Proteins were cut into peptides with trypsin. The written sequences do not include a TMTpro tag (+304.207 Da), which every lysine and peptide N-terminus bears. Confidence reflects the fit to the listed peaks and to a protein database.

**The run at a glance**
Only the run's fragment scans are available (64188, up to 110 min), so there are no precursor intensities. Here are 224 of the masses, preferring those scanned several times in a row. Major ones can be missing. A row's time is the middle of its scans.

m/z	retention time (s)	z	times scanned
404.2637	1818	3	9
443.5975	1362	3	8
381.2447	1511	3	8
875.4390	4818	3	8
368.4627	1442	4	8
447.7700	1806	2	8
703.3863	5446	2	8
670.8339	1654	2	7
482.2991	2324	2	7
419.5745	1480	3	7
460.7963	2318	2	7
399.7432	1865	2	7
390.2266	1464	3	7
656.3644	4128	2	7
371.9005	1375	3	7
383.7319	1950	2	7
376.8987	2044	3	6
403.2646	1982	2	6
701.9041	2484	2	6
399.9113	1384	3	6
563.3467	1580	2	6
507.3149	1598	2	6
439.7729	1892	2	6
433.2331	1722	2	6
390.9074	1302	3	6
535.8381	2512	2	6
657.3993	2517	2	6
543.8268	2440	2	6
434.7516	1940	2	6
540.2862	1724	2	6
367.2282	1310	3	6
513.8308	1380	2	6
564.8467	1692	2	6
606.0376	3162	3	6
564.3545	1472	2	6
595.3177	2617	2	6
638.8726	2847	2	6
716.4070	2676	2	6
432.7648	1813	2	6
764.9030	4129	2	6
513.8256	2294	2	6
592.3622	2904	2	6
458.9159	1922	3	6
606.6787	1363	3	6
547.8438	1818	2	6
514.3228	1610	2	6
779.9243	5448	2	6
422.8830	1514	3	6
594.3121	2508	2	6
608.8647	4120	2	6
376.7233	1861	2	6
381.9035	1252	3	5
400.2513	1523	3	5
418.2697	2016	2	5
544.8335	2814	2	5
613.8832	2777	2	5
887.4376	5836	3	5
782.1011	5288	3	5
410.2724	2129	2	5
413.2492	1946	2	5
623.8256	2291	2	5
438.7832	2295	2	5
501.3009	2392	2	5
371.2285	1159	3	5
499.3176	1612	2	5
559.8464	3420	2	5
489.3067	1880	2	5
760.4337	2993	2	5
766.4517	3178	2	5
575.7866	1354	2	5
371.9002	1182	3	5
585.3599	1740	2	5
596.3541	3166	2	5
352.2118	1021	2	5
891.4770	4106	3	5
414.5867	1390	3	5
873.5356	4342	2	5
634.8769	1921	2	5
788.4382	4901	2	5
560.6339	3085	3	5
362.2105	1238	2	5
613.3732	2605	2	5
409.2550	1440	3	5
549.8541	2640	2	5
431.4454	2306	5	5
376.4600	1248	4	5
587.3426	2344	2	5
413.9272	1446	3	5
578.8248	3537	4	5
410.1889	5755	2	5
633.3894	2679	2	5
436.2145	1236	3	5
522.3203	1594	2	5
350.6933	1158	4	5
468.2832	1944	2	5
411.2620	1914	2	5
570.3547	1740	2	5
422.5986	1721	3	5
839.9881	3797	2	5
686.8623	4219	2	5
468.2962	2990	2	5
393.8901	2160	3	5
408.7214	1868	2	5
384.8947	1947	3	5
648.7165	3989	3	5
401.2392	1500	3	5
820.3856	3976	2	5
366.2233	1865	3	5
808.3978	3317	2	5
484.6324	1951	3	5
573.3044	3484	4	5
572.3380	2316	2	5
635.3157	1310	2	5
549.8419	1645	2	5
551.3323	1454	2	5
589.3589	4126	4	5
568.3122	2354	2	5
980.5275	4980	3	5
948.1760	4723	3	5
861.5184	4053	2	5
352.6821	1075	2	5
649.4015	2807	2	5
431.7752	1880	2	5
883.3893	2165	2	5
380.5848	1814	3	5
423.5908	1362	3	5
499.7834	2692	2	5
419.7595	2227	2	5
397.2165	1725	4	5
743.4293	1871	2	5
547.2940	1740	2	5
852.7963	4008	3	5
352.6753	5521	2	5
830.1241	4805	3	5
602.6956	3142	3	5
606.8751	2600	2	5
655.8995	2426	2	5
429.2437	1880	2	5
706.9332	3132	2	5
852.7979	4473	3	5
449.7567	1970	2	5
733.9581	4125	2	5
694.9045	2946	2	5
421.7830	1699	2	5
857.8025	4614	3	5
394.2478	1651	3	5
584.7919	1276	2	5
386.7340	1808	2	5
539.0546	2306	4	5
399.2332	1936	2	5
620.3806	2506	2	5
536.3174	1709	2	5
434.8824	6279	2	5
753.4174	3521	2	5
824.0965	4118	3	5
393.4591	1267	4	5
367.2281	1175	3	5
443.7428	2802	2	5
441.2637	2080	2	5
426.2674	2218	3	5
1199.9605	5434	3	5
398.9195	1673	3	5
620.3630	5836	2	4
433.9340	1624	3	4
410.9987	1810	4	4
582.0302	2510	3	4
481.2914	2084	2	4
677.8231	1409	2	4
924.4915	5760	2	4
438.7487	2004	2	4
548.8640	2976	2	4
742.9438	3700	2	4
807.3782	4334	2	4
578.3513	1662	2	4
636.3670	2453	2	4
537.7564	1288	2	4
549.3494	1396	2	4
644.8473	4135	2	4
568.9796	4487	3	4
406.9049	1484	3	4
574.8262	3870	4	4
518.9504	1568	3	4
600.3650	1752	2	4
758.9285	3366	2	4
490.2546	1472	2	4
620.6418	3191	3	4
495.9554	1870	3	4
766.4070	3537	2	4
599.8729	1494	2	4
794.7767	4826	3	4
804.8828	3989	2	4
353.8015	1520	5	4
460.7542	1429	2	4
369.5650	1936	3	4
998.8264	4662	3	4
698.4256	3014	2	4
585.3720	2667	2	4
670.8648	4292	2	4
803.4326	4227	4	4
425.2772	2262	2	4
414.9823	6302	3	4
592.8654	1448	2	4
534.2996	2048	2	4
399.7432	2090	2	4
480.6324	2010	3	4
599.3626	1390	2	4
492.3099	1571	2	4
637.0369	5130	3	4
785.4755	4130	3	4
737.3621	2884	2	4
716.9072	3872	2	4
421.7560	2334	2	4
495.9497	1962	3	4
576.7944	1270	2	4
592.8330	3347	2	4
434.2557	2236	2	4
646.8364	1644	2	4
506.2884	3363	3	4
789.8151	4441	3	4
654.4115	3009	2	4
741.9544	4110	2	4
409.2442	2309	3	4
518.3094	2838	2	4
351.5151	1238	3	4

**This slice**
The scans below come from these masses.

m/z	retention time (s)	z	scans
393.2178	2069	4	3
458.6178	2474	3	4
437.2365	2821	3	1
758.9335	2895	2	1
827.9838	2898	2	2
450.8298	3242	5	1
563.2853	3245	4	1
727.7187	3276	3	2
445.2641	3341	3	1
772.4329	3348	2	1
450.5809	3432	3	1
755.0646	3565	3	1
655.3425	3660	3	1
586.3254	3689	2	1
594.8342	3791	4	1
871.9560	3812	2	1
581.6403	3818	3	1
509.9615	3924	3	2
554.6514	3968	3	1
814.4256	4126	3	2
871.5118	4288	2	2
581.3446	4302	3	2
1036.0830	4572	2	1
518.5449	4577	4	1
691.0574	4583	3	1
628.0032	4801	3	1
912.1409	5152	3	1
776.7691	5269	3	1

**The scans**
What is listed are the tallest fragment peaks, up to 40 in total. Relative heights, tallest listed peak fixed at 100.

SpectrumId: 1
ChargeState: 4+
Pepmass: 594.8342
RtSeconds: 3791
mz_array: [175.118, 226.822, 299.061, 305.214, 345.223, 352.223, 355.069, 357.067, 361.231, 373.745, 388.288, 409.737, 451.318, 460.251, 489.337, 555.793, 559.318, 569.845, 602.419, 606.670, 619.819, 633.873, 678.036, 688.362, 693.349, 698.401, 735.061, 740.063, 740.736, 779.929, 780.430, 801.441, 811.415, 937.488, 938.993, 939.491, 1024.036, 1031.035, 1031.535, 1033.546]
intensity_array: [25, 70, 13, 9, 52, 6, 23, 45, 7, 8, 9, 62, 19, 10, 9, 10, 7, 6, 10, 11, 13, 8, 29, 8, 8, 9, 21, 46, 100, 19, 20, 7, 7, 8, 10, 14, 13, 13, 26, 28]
Plausible peptides:
1) LREDYEQFKVDAVR (confidence 0.99)
Assignments: y1 = 175.118, y3 = 345.223, y4 = 460.251, y5 = 559.318, y7 2+ = 569.845, y8 2+ = 633.873, y9 2+ = 698.401, y10 2+ = 779.929, b3 2+ = 352.223, b4 2+ = 409.737, b6 2+ = 555.793, b7 2+ = 619.819, b8 2+ = 693.349, b9 3+ = 606.670, b11 3+ = 678.036, b4-NH3 = 801.441, tag ion = 305.214, y10 2+ 13C = 780.430

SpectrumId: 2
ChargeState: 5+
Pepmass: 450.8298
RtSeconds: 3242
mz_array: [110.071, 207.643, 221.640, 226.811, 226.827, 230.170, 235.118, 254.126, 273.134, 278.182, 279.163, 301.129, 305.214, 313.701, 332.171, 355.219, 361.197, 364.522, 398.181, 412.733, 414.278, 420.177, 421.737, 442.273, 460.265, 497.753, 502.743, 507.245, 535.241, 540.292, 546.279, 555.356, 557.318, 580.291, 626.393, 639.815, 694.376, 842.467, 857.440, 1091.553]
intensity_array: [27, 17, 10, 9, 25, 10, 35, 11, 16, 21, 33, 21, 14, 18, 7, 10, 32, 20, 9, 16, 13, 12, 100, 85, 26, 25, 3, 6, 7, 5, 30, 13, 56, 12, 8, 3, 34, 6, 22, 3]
Plausible peptides:
1) HIATDMADPHYHPVWR (confidence 0.99)
Assignments: y2 = 361.197, y3 = 460.265, y4 = 557.318, y4 2+ = 279.163, y5 = 694.376, y6 = 857.440, y7 2+ = 497.753, y7 3+ = 332.171, y8 = 1091.553, y8 2+ = 546.279, y8 3+ = 364.522, b1 = 442.273, b1 2+ = 221.640, b2 = 555.356, b2 2+ = 278.182, b3 = 626.393, b3 2+ = 313.701, b5 = 842.467, b5 2+ = 421.737, b8 2+ = 580.291, y4-NH3 = 540.292, b4-H2O 2+ = 355.219, b5-H2O 2+ = 412.733, a1 = 414.278, int PH = 235.118, int HY-CO = 273.134, int HY = 301.129, int PHY = 398.181, int PHYH = 535.241, H immonium = 110.071, tag ion = 305.214

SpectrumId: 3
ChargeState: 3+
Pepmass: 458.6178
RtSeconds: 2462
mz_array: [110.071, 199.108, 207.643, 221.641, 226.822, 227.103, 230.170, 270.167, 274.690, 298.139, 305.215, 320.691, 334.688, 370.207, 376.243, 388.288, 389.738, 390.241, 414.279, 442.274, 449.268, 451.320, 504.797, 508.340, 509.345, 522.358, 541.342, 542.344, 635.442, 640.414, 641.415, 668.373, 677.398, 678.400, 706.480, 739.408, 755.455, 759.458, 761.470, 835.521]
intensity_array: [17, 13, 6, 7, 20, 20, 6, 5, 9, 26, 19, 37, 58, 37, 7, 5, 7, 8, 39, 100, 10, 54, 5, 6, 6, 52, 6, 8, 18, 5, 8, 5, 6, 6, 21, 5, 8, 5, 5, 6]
Plausible peptides:
1) HPEALAK (confidence 0.99)
Assignments: y1 = 451.320, y2 = 522.358, y3 = 635.442, y4 = 706.480, y5 = 835.521, b1 = 442.274, b1 2+ = 221.641, b2 2+ = 270.167, b3 = 668.373, b3 2+ = 334.688, b4 = 739.408, b4 2+ = 370.207, a1 = 414.279, int PE-CO = 199.108, int PE = 227.103, int PEA = 298.139, H immonium = 110.071, tag ion = 305.215

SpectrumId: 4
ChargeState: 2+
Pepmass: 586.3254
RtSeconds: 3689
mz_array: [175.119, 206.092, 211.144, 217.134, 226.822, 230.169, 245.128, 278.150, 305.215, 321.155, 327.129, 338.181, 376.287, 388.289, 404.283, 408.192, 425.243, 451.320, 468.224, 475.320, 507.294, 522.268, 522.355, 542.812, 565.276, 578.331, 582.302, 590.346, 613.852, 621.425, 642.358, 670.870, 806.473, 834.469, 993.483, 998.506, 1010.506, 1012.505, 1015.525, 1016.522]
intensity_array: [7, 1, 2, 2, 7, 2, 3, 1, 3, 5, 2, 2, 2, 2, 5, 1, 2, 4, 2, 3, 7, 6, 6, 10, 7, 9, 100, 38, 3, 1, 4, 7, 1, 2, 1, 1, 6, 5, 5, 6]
Plausible peptides:
1) VADPFYR (confidence 0.98)
Assignments: y1 = 175.119, y2 = 338.181, y4 = 582.302, b1 = 404.283, b2 = 475.320, b3 = 590.346, b5 = 834.469, y2-NH3 = 321.155, y3-NH3 = 468.224, y4-NH3 = 565.276, a1 = 376.287, a5 = 806.473, int PF-CO = 217.134, int PF = 245.128, int PFY = 408.192, tag ion = 305.215

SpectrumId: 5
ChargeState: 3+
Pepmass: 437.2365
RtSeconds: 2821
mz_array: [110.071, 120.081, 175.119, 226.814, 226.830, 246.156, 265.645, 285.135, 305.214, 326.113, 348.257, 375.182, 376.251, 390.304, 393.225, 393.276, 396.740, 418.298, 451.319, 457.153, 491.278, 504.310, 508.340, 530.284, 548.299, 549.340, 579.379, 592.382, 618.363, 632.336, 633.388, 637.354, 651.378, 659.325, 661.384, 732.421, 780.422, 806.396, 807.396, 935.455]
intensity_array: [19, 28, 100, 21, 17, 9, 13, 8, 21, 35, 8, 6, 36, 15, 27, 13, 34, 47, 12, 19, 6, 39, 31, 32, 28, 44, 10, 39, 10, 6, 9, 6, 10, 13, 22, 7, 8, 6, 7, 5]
Plausible peptides:
1) AQFEHFAR (confidence 0.99)
Assignments: y1 = 175.119, y2 = 246.156, y3 = 393.225, y4 = 530.284, y4 2+ = 265.645, y5 = 659.325, y6 = 806.396, b1 = 376.251, b2 = 504.310, b3 = 651.378, b4 = 780.422, a1 = 348.257, int HF = 285.135, H immonium = 110.071, F immonium = 120.081, tag ion = 305.214

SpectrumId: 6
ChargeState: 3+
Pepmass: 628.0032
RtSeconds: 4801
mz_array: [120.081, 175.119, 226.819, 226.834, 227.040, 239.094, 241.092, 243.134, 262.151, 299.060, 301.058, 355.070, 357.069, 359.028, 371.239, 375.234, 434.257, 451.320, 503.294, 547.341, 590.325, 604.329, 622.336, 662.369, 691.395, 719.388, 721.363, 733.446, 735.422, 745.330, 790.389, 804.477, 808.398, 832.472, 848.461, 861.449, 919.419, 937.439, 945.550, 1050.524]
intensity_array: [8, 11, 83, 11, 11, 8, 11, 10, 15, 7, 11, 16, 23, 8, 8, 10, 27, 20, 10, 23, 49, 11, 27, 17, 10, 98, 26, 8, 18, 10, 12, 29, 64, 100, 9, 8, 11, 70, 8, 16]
Plausible peptides:
1) EIN[Deamidated]GLIESMSQISR (confidence 0.99)
Assignments: y1 = 175.119, y2 = 262.151, y3 = 375.234, y4 = 503.294, y5 = 590.325, y6 = 721.363, y7 = 808.398, y8 = 937.439, y9 = 1050.524, b1 = 434.257, b2 = 547.341, b3 = 662.369, b4 = 719.388, b5 = 832.472, b6 = 945.550, y7-H2O = 790.389, a4 = 691.395, a5 = 804.477, int IE = 243.134

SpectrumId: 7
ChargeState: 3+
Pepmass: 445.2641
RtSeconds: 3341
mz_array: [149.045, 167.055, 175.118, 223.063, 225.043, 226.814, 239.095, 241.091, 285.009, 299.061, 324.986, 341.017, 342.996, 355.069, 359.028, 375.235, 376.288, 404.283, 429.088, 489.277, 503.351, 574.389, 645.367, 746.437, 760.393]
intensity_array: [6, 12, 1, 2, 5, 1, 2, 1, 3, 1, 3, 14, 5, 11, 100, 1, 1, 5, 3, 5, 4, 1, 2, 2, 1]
Plausible peptides:
1) VVADGVNSLR (confidence 0.90)
Assignments: y1 = 175.118, y3 = 375.235, y4 = 489.277, y6 = 645.367, y7 = 760.393, b1 = 404.283, b2 = 503.351, b3 = 574.389, b5 = 746.437, a1 = 376.288

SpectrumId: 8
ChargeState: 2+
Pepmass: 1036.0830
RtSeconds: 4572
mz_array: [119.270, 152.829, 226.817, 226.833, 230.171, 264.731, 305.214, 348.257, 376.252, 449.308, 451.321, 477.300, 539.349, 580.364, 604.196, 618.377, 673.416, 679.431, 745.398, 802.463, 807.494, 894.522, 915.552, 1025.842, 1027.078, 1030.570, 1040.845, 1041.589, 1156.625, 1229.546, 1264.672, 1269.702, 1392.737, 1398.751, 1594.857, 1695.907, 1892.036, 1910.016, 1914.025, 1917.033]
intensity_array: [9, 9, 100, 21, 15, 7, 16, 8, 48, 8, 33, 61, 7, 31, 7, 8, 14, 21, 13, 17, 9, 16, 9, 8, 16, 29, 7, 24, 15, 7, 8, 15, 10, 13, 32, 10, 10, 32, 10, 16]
Plausible peptides:
1) ATPVELDFSQVEK (confidence 0.99)
Assignments: y1 = 451.321, y2 = 580.364, y3 = 679.431, y4 = 807.494, y5 = 894.522, y6 = 1041.589, y7 = 1156.625, y8 = 1269.702, y9 = 1398.751, y11 = 1594.857, y12 = 1695.907, b1 = 376.252, b2 = 477.300, b4 = 673.416, b5 = 802.463, b6 = 915.552, b7 = 1030.570, b9 = 1264.672, b10 = 1392.737, a1 = 348.257, a2 = 449.308, prec-H2O 2+ = 1027.078, tag ion = 305.214

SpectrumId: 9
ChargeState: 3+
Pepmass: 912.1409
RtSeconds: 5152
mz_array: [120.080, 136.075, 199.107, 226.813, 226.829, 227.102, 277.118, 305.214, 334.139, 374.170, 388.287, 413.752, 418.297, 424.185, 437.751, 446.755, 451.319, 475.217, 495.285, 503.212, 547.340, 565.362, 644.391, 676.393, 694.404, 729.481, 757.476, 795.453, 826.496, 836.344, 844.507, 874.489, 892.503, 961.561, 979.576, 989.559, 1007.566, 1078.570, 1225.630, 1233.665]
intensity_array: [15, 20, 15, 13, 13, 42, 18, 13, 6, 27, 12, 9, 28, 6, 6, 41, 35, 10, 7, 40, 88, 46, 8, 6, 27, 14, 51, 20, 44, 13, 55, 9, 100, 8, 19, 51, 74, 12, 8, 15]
Plausible peptides:
1) LEPISYPEFEFADPTENK (confidence 0.99)
Assignments: y1 = 451.319, y2 = 565.362, y3 = 694.404, y4 = 795.453, y5 = 892.503, y5 2+ = 446.755, y7 = 1078.570, y8 = 1225.630, b1 = 418.297, b2 = 547.340, b3 = 644.391, b4 = 757.476, b5 = 844.507, b6 = 1007.566, b8 = 1233.665, y3-H2O = 676.393, y5-H2O = 874.489, y5-H2O 2+ = 437.751, b5-H2O = 826.496, b6-H2O = 989.559, a4 = 729.481, a6 = 979.576, int PT = 199.107, int EP = 227.102, int EF = 277.118, int FAD = 334.139, int PEF = 374.170, int FEF = 424.185, int PEFE = 503.212, F immonium = 120.080, Y immonium = 136.075, tag ion = 305.214

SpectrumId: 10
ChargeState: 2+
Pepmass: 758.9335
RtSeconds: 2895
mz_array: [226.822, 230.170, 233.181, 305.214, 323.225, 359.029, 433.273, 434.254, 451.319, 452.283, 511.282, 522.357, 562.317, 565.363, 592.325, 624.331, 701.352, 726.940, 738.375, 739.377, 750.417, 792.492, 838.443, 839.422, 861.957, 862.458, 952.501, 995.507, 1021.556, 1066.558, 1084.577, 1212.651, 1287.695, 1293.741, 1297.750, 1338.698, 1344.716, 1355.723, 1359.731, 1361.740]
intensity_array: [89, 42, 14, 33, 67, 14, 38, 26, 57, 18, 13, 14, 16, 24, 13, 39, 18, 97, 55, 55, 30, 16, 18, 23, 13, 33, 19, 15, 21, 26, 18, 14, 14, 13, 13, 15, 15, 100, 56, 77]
Plausible peptides:
1) EQYNLNK (confidence 0.99)
Assignments: y1 = 451.319, y2 = 565.363, y4 = 792.492, b1 = 434.254, b2 = 562.317, b4 = 839.422, b5 = 952.501, b6 = 1066.558, prec-NH3 2+ = 750.417, tag ion = 305.214

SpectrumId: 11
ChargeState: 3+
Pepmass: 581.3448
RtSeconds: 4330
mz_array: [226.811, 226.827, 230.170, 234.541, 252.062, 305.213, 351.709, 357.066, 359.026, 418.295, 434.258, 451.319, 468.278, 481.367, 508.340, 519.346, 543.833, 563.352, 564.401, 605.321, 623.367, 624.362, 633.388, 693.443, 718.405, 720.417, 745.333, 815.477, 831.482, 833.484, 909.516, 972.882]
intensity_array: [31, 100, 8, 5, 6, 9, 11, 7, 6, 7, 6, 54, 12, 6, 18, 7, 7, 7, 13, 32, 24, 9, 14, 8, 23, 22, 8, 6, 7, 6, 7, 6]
Plausible peptides:
1) TLNSLSEELK (confidence 0.99)
Assignments: y1 = 451.319, y2 = 564.401, y3 = 693.443, y5 = 909.516, b2 = 519.346, b3 = 633.388, b4 = 720.417, tag ion = 305.213

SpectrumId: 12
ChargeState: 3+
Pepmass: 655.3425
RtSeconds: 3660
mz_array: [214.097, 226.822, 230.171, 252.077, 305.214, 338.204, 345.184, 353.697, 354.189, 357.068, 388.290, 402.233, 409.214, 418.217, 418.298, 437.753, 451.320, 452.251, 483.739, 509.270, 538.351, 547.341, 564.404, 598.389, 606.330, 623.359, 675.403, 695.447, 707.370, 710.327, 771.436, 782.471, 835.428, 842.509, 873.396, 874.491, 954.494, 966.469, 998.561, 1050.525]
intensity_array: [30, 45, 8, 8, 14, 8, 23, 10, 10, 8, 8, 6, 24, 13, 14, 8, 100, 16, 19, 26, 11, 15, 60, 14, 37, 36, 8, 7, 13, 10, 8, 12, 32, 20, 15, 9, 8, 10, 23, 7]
Plausible peptides:
1) M[Oxidation]GPTQMTDSMIK (confidence 0.99)
Assignments: y1 = 451.320, y2 = 564.404, y3 = 695.447, y4 = 782.471, y6 = 998.561, b1 = 452.251, b2 = 509.270, b3 = 606.330, b4 = 707.370, b5 = 835.428, b6 = 966.469, b5-CH4SO = 771.436, tag ion = 305.214

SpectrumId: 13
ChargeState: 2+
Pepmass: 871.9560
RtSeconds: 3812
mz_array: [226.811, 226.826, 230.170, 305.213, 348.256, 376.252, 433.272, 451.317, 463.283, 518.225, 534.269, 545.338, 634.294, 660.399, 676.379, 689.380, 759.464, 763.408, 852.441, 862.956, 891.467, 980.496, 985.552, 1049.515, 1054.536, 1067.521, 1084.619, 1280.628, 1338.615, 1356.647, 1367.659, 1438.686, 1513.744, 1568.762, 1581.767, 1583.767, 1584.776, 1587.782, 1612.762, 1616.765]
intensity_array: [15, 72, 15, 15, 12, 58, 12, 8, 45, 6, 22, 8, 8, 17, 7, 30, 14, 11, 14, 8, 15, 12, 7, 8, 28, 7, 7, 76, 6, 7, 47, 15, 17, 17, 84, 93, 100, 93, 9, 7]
Plausible peptides:
1) ASPEYQSMSALVR (confidence 0.99)
Assignments: y5 = 545.338, y6 = 676.379, y7 = 763.408, y8 = 891.467, y9 = 1054.536, y11 = 1280.628, y12 = 1367.659, b1 = 376.252, b2 = 463.283, b4 = 689.380, b5 = 852.441, b6 = 980.496, b7 = 1067.521, b10 = 1356.647, b7-H2O = 1049.515, b10-H2O = 1338.615, a1 = 348.256, prec-H2O 2+ = 862.956, int PEYQ = 518.225, tag ion = 305.213
Apparently also in the isolation window: QNIVLYEEK [z=2] - y1 = 451.317, b3 = 660.399, b4 = 759.464, y5 = 985.552, y6 = 1084.619

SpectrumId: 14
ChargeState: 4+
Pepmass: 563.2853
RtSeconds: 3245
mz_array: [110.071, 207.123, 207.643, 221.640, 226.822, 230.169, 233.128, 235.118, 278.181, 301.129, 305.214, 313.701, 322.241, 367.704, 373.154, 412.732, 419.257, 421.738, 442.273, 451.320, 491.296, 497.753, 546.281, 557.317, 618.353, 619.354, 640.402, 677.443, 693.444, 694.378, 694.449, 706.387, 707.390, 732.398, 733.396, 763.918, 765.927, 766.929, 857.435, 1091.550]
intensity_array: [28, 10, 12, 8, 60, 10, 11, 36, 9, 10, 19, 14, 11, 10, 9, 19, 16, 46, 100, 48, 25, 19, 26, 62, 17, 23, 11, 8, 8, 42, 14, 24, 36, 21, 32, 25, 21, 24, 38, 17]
Same neutral mass as scan 2, in a different charge state and at about the same time. The peaks in common include that scan's b3 2+, b5 2+, y4, y5, y6, y7 2+, y8 and y8 2+.
Plausible peptides:
1) HIATDMADPHYHPVWR (confidence 0.99)
Assignments: y4 = 557.317, y5 = 694.378, y6 = 857.435, y7 2+ = 497.753, y8 = 1091.550, y8 2+ = 546.281, b1 = 442.273, b1 2+ = 221.640, b2 2+ = 278.181, b3 2+ = 313.701, b5 2+ = 421.738, b5-H2O 2+ = 412.732, int PH-CO = 207.123, int PH = 235.118, int HY = 301.129, H immonium = 110.071, tag ion = 305.214

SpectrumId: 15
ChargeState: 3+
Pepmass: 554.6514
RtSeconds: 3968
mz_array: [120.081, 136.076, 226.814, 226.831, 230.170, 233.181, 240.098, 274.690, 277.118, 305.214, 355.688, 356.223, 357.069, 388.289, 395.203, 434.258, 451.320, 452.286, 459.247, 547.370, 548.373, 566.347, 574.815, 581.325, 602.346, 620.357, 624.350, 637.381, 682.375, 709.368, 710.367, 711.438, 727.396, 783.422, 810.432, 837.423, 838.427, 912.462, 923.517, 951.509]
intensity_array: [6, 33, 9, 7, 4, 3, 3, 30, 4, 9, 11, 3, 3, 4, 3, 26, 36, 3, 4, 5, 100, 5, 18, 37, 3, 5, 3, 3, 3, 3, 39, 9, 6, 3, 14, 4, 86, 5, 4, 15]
Plausible peptides:
1) EFEQIYPK (confidence 0.99)
Assignments: y1 = 451.320, y2 = 548.373, y2 2+ = 274.690, y3 = 711.438, y3 2+ = 356.223, b1 = 434.258, b2 = 581.325, b3 = 710.367, b4 = 838.427, b5 = 951.509, a3 = 682.375, a4 = 810.432, a5 = 923.517, int FE = 277.118, F immonium = 120.081, Y immonium = 136.076, tag ion = 305.214

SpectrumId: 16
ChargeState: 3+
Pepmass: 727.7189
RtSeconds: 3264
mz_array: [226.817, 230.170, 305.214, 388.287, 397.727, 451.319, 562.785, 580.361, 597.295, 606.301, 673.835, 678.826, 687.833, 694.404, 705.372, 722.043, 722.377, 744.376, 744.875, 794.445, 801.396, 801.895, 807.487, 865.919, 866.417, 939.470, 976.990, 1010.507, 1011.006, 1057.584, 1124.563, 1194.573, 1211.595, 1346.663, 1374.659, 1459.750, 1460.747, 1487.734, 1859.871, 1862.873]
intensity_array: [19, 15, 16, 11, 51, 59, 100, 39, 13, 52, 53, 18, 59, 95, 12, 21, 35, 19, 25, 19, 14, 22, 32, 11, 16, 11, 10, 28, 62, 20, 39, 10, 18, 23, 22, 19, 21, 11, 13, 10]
Plausible peptides:
1) FRADNTDSYINEK (confidence 0.99)
Assignments: y1 = 451.319, y2 = 580.361, y3 = 694.404, y4 = 807.487, y6 = 1057.584, b4 = 794.445, b4 2+ = 397.727, b7 = 1124.563, b7 2+ = 562.785, b8 = 1211.595, b8 2+ = 606.301, b9 = 1374.659, b9 2+ = 687.833, b10 = 1487.734, b10 2+ = 744.376, b11 2+ = 801.396, b12 2+ = 865.919, b8-NH3 = 1194.573, b8-H2O 2+ = 597.295, b9-H2O 2+ = 678.826, a9 = 1346.663, a10 = 1459.750, prec-NH3 3+ = 722.043, tag ion = 305.214, prec-NH3 3+ 13C = 722.377, b10 2+ 13C = 744.875, b11 2+ 13C = 801.895, b12 2+ 13C = 866.417, a10 13C = 1460.747

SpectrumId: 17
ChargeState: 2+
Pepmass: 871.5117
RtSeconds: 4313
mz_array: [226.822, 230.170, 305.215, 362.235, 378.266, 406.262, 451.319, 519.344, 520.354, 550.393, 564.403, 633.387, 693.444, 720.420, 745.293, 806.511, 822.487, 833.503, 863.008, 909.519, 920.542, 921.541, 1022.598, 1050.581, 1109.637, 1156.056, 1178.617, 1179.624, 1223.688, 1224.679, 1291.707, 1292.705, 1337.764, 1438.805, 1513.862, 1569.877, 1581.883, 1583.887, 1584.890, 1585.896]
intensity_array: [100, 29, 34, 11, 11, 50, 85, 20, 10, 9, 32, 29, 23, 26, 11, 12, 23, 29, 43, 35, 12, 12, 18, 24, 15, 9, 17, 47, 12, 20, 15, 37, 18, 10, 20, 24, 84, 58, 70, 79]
Same neutral mass as scan 11, in a different charge state and at about the same time. Shared peaks include scan 11's b2, b3, b4, y1, y2, y3 and y5.
Plausible peptides:
1) TLNSLSEELK (confidence 0.99)
Assignments: y1 = 451.319, y2 = 564.403, y3 = 693.444, y4 = 822.487, y5 = 909.519, y6 = 1022.598, y7 = 1109.637, y8 = 1223.688, b1 = 406.262, b2 = 519.344, b3 = 633.387, b4 = 720.420, b5 = 833.503, b6 = 920.542, b8 = 1178.617, b9 = 1291.707, a1 = 378.266, tag ion = 305.215, b6 13C = 921.541

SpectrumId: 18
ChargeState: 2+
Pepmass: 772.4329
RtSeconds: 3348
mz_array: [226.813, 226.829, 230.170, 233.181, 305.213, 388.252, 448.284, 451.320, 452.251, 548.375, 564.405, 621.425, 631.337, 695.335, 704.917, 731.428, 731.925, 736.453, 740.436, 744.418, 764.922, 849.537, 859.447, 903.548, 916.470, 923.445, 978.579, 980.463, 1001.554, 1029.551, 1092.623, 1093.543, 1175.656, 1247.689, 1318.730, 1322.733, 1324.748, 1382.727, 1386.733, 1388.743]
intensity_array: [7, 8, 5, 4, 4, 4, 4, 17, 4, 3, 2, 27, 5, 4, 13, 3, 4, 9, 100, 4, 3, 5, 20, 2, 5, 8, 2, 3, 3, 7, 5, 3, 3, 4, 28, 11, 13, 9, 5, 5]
Plausible peptides:
1) M[Oxidation]NELDGIK (confidence 0.99)
Assignments: y1 = 451.320, y2 = 564.405, y3 = 621.425, y4 = 736.453, y5 = 849.537, y6 = 978.579, y7 = 1092.623, b1 = 452.251, b3 = 695.335, b5 = 923.445, b6 = 980.463, b7 = 1093.543, b3-CH4SO = 631.337, b4-CH4SO = 744.418, b5-CH4SO = 859.447, b6-CH4SO = 916.470, b7-CH4SO = 1029.551, prec-CH4SO 2+ = 740.436, tag ion = 305.213

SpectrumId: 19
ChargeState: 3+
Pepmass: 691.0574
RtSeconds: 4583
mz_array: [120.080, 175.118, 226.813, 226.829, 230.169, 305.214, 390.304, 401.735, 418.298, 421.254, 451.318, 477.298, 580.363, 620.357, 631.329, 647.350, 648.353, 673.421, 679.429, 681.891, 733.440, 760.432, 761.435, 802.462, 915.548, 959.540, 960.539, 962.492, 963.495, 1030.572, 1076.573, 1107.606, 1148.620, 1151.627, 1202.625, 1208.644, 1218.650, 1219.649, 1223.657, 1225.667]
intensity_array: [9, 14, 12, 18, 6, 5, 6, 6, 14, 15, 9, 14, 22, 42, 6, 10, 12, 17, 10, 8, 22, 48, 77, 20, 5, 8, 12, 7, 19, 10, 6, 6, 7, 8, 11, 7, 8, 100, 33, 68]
The same neutral mass as scan 8, at another charge and at about the same time. Shared peaks include scan 8's b2, b4, b5, b6, b7, y1, y2 and y3.
Plausible peptides:
1) ATPVELDFSQVEK (confidence 0.99)
Assignments: y1 = 451.318, y2 = 580.363, y3 = 679.429, b2 = 477.298, b4 = 673.421, b5 = 802.462, b6 = 915.548, b7 = 1030.572, F immonium = 120.080, tag ion = 305.214
Apparently also in the isolation window: ISDIPEFVR [z=2] - y1 = 175.118, y3 = 421.254, b3 = 620.357, y5 = 647.350, b4 = 733.440, y6 = 760.432, b6 = 959.540, y8 = 962.492

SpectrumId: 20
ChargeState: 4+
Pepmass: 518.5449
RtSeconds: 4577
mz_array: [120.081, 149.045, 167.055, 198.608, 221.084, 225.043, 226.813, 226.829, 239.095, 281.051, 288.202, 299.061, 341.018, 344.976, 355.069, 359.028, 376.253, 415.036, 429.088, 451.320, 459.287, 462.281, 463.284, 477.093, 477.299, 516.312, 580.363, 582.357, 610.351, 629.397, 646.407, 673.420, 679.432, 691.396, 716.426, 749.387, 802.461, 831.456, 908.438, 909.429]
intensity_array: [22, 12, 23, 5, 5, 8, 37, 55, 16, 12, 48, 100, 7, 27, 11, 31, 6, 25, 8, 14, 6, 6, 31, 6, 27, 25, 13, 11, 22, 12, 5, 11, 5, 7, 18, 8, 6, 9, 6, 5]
Same neutral mass as scan 19, in a different charge state and at about the same time. Recurring here: scan 19's b2, b4, b5, y1, y2 and y3.
Plausible peptides:
1) ATPVELDFSQVEK (confidence 0.99)
Assignments: y1 = 451.320, y2 = 580.363, y3 = 679.432, b1 = 376.253, b2 = 477.299, b4 = 673.420, b5 = 802.461, b2-H2O = 459.287, F immonium = 120.081
Apparently also in the isolation window: TGFNDSLLDIR [z=3] - y2 = 288.202, b2 = 463.284, y4 = 516.312, b3 = 610.351, y5 = 629.397, y6 = 716.426, y7 = 831.456

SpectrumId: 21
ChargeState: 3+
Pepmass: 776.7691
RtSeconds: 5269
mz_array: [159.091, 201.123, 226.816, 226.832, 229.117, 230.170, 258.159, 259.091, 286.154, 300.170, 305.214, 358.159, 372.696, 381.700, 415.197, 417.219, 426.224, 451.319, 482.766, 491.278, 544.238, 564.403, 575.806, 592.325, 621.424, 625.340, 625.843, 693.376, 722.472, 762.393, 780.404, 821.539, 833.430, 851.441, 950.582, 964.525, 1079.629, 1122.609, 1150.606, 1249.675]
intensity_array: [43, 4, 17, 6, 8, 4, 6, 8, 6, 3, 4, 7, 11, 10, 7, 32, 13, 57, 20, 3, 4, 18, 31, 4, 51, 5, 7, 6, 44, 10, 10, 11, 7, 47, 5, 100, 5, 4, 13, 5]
Plausible peptides:
1) GETTSALWVEEVTGLK (confidence 0.99)
Assignments: y1 = 451.319, y2 = 564.403, y3 = 621.424, y4 = 722.472, y5 = 821.539, y6 = 950.582, y7 = 1079.629, b2 = 491.278, b3 = 592.325, b4 = 693.376, b5 = 780.404, b6 = 851.441, b7 = 964.525, b8 = 1150.606, b9 = 1249.675, b5-H2O = 762.393, b6-H2O = 833.430, a8 = 1122.609, int VT = 201.123, int VE = 229.117, int WV-CO = 258.159, int EE = 259.091, int WV = 286.154, int LW = 300.170, int VEE = 358.159, int WVE = 415.197, int WVEE = 544.238, W immonium = 159.091, tag ion = 305.214

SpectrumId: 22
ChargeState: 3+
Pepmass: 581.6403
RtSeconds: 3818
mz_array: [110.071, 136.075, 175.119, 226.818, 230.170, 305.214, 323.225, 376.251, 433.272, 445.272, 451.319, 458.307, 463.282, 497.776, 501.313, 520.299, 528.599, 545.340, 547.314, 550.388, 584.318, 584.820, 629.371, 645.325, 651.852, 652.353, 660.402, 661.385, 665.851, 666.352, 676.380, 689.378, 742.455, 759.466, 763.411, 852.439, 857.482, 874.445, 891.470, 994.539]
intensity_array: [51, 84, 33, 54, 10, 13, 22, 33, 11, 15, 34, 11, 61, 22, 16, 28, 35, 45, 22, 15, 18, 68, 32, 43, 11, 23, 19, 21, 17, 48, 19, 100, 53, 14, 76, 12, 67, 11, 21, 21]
The same neutral mass as scan 13, in a different charge state and at about the same time. Shared peaks include that scan's b1, b2, b4, b5, y5, y6, y7 and y8.
Plausible peptides:
1) ASPEYQSMSALVR (confidence 0.99)
Assignments: y1 = 175.119, y4 = 458.307, y5 = 545.340, y6 = 676.380, y7 = 763.411, y8 = 891.470, b1 = 376.251, b2 = 463.282, b4 = 689.378, b5 = 852.439, y8-NH3 = 874.445, b2-H2O = 445.272, a4 = 661.385, Y immonium = 136.075, tag ion = 305.214

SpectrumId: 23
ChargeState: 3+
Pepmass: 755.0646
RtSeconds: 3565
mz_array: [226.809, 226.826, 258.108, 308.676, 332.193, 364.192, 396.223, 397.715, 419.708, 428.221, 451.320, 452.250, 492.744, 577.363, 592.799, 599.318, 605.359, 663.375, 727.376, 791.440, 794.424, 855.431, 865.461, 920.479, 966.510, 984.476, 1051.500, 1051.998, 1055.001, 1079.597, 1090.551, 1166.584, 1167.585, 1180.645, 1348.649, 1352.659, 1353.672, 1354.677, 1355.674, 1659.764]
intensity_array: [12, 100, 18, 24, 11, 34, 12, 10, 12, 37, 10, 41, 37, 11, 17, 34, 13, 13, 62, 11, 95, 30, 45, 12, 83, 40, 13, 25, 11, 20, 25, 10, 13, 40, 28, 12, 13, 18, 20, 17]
Plausible peptides:
1) M[Oxidation]FQQEVTITAPNGLHTR (confidence 0.99)
Assignments: y7 = 794.424, y7 2+ = 397.715, y8 = 865.461, y9 = 966.510, y10 = 1079.597, y11 = 1180.645, b1 = 452.250, b2 = 599.318, b3 = 727.376, b4 = 855.431, b5 = 984.476, b3-CH4SO = 663.375, b4-CH4SO = 791.440, b5-CH4SO = 920.479, b7-H2O = 1166.584, int QE = 258.108, b7-H2O 13C = 1167.585

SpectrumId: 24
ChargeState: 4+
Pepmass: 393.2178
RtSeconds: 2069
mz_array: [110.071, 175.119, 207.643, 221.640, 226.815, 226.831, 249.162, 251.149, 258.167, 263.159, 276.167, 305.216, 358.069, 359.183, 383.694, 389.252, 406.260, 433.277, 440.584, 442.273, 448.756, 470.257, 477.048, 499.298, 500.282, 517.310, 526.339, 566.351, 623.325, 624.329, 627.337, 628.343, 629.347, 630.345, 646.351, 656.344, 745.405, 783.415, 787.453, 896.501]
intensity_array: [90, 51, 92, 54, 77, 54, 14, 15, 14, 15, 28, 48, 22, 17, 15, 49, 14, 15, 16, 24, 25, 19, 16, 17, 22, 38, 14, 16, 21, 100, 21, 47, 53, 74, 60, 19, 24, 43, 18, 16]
Plausible peptides:
1) HTMIHEQITR (confidence 0.99)
Assignments: y1 = 175.119, y2 = 276.167, y3 = 389.252, y4 = 517.310, y5 = 646.351, y6 = 783.415, y7 = 896.501, y7 2+ = 448.756, b1 = 442.273, b1 2+ = 221.640, b4 = 787.453, y4-H2O = 499.298, y4-NH3 = 500.282, y5-H2O = 628.343, y6-NH3 2+ = 383.694, b2-H2O 2+ = 263.159, b3-H2O = 656.344, int IH = 251.149, H immonium = 110.071, tag ion = 305.216

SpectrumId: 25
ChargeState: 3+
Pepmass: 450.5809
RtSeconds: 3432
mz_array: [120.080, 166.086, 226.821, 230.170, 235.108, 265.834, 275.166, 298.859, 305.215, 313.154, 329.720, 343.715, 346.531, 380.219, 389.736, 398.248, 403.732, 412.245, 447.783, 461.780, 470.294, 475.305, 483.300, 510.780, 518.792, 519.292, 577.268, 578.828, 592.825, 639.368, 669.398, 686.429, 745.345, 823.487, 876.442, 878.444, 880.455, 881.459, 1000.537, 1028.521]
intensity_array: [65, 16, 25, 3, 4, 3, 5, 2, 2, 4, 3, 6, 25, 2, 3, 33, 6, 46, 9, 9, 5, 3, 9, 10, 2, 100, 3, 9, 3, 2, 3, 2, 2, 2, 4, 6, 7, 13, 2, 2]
Plausible peptides:
1) RPQHVDFF (confidence 0.98)
Assignments: y1 = 166.086, y2 = 313.154, b3 = 686.429, b3 2+ = 343.715, b4 = 823.487, b4 2+ = 412.245, b5 2+ = 461.780, b6 2+ = 519.292, b7 2+ = 592.825, b3-NH3 = 669.398, b4-NH3 2+ = 403.732, b6-NH3 2+ = 510.780, int PQHVD = 577.268, F immonium = 120.080, tag ion = 305.215

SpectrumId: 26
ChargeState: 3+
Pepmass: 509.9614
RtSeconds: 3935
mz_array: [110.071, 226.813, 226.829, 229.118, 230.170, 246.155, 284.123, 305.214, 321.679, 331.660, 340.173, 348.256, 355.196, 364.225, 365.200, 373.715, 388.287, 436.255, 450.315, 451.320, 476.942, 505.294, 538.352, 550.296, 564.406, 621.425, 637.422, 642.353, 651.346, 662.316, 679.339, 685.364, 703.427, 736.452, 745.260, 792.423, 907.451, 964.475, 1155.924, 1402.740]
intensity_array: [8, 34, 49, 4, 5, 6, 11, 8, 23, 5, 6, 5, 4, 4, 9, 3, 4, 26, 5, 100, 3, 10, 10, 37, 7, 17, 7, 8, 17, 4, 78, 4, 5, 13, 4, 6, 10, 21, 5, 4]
Compared with scan 18, the neutral mass is about 15.99 Da lighter. Recurring here: scan 18's y1, y2, y3 and y4. Moved by the same mass: scan 18's b1 to 436.255, b3 to 679.339, b5 to 907.451, b6 to 964.475.
Plausible peptides:
1) MNELDGIK (confidence 0.99)
Assignments: y1 = 451.320, y2 = 564.406, y3 = 621.425, y4 = 736.452, b1 = 436.255, b2 = 550.296, b3 = 679.339, b4 = 792.423, b5 = 907.451, b6 = 964.475, b3-NH3 = 662.316, a3 = 651.346, int LD = 229.118, tag ion = 305.214

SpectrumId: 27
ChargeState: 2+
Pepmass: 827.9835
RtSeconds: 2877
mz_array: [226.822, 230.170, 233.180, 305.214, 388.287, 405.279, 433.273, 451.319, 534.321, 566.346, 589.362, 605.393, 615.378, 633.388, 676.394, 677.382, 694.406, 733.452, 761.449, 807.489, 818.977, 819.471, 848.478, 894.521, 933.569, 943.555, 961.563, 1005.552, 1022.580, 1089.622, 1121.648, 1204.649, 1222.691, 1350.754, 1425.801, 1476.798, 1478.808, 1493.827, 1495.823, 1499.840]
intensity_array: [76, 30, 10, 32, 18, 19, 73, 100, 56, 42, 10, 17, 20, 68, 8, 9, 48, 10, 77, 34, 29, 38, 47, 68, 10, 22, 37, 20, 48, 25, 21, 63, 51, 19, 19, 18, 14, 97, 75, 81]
Plausible peptides:
1) QTVQSLQDK (confidence 0.99)
Assignments: y1 = 451.319, y2 = 566.346, y3 = 694.406, y4 = 807.489, y5 = 894.521, y6 = 1022.580, y7 = 1121.648, y8 = 1222.691, b1 = 433.273, b2 = 534.321, b3 = 633.388, b4 = 761.449, b5 = 848.478, b6 = 961.563, b7 = 1089.622, b8 = 1204.649, y3-H2O = 676.394, y3-NH3 = 677.382, y6-NH3 = 1005.552, b3-H2O = 615.378, b6-H2O = 943.555, a1 = 405.279, a3 = 605.393, a4 = 733.452, a6 = 933.569, prec-H2O 2+ = 818.977, prec-NH3 2+ = 819.471, tag ion = 305.214

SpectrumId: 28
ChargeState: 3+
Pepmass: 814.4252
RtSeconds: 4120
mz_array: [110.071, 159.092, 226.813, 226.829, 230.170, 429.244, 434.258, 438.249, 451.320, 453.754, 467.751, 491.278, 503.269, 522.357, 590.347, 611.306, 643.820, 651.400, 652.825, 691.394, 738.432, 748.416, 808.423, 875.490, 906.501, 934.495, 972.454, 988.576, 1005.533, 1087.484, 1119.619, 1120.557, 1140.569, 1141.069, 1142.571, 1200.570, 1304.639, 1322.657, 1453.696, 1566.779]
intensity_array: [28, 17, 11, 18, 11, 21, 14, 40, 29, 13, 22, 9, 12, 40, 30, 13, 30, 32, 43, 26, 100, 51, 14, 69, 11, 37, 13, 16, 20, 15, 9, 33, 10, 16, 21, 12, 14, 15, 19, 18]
Plausible peptides:
1) EGVTGWADTTMLHSEAK (confidence 0.99)
Assignments: y1 = 451.320, y2 = 522.357, y3 = 651.400, y4 = 738.432, y5 = 875.490, y5 2+ = 438.249, y6 = 988.576, y7 = 1119.619, b1 = 434.258, b2 = 491.278, b3 = 590.347, b4 = 691.394, b5 = 748.416, b6 = 934.495, b7 = 1005.533, b8 = 1120.557, b10 = 1322.657, b11 = 1453.696, b12 = 1566.779, y5-H2O 2+ = 429.244, b10-H2O = 1304.639, a6 = 906.501, prec-H2O 3+ = 808.423, H immonium = 110.071, W immonium = 159.092

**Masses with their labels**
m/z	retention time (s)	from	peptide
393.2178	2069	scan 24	HTMIHEQITR
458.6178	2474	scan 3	HPEALAK
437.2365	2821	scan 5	AQFEHFAR
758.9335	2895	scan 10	EQYNLNK
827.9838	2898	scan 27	QTVQSLQDK
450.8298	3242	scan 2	HIATDMADPHYHPVWR
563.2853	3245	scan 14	HIATDMADPHYHPVWR
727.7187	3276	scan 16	FRADNTDSYINEK
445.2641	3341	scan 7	VVADGVNSLR
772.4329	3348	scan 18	M[Oxidation]NELDGIK
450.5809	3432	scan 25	RPQHVDFF
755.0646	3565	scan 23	M[Oxidation]FQQEVTITAPNGLHTR
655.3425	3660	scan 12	M[Oxidation]GPTQMTDSMIK
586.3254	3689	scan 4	VADPFYR
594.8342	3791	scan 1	LREDYEQFKVDAVR
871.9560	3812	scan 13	ASPEYQSMSALVR
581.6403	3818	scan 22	ASPEYQSMSALVR
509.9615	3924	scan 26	MNELDGIK
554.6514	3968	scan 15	EFEQIYPK
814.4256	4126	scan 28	EGVTGWADTTMLHSEAK
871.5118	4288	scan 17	TLNSLSEELK
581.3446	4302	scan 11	TLNSLSEELK
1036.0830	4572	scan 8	ATPVELDFSQVEK
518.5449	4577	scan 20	ATPVELDFSQVEK
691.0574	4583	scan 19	ATPVELDFSQVEK
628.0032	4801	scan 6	EIN[Deamidated]GLIESMSQISR
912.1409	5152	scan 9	LEPISYPEFEFADPTENK
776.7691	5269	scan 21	GETTSALWVEEVTGLK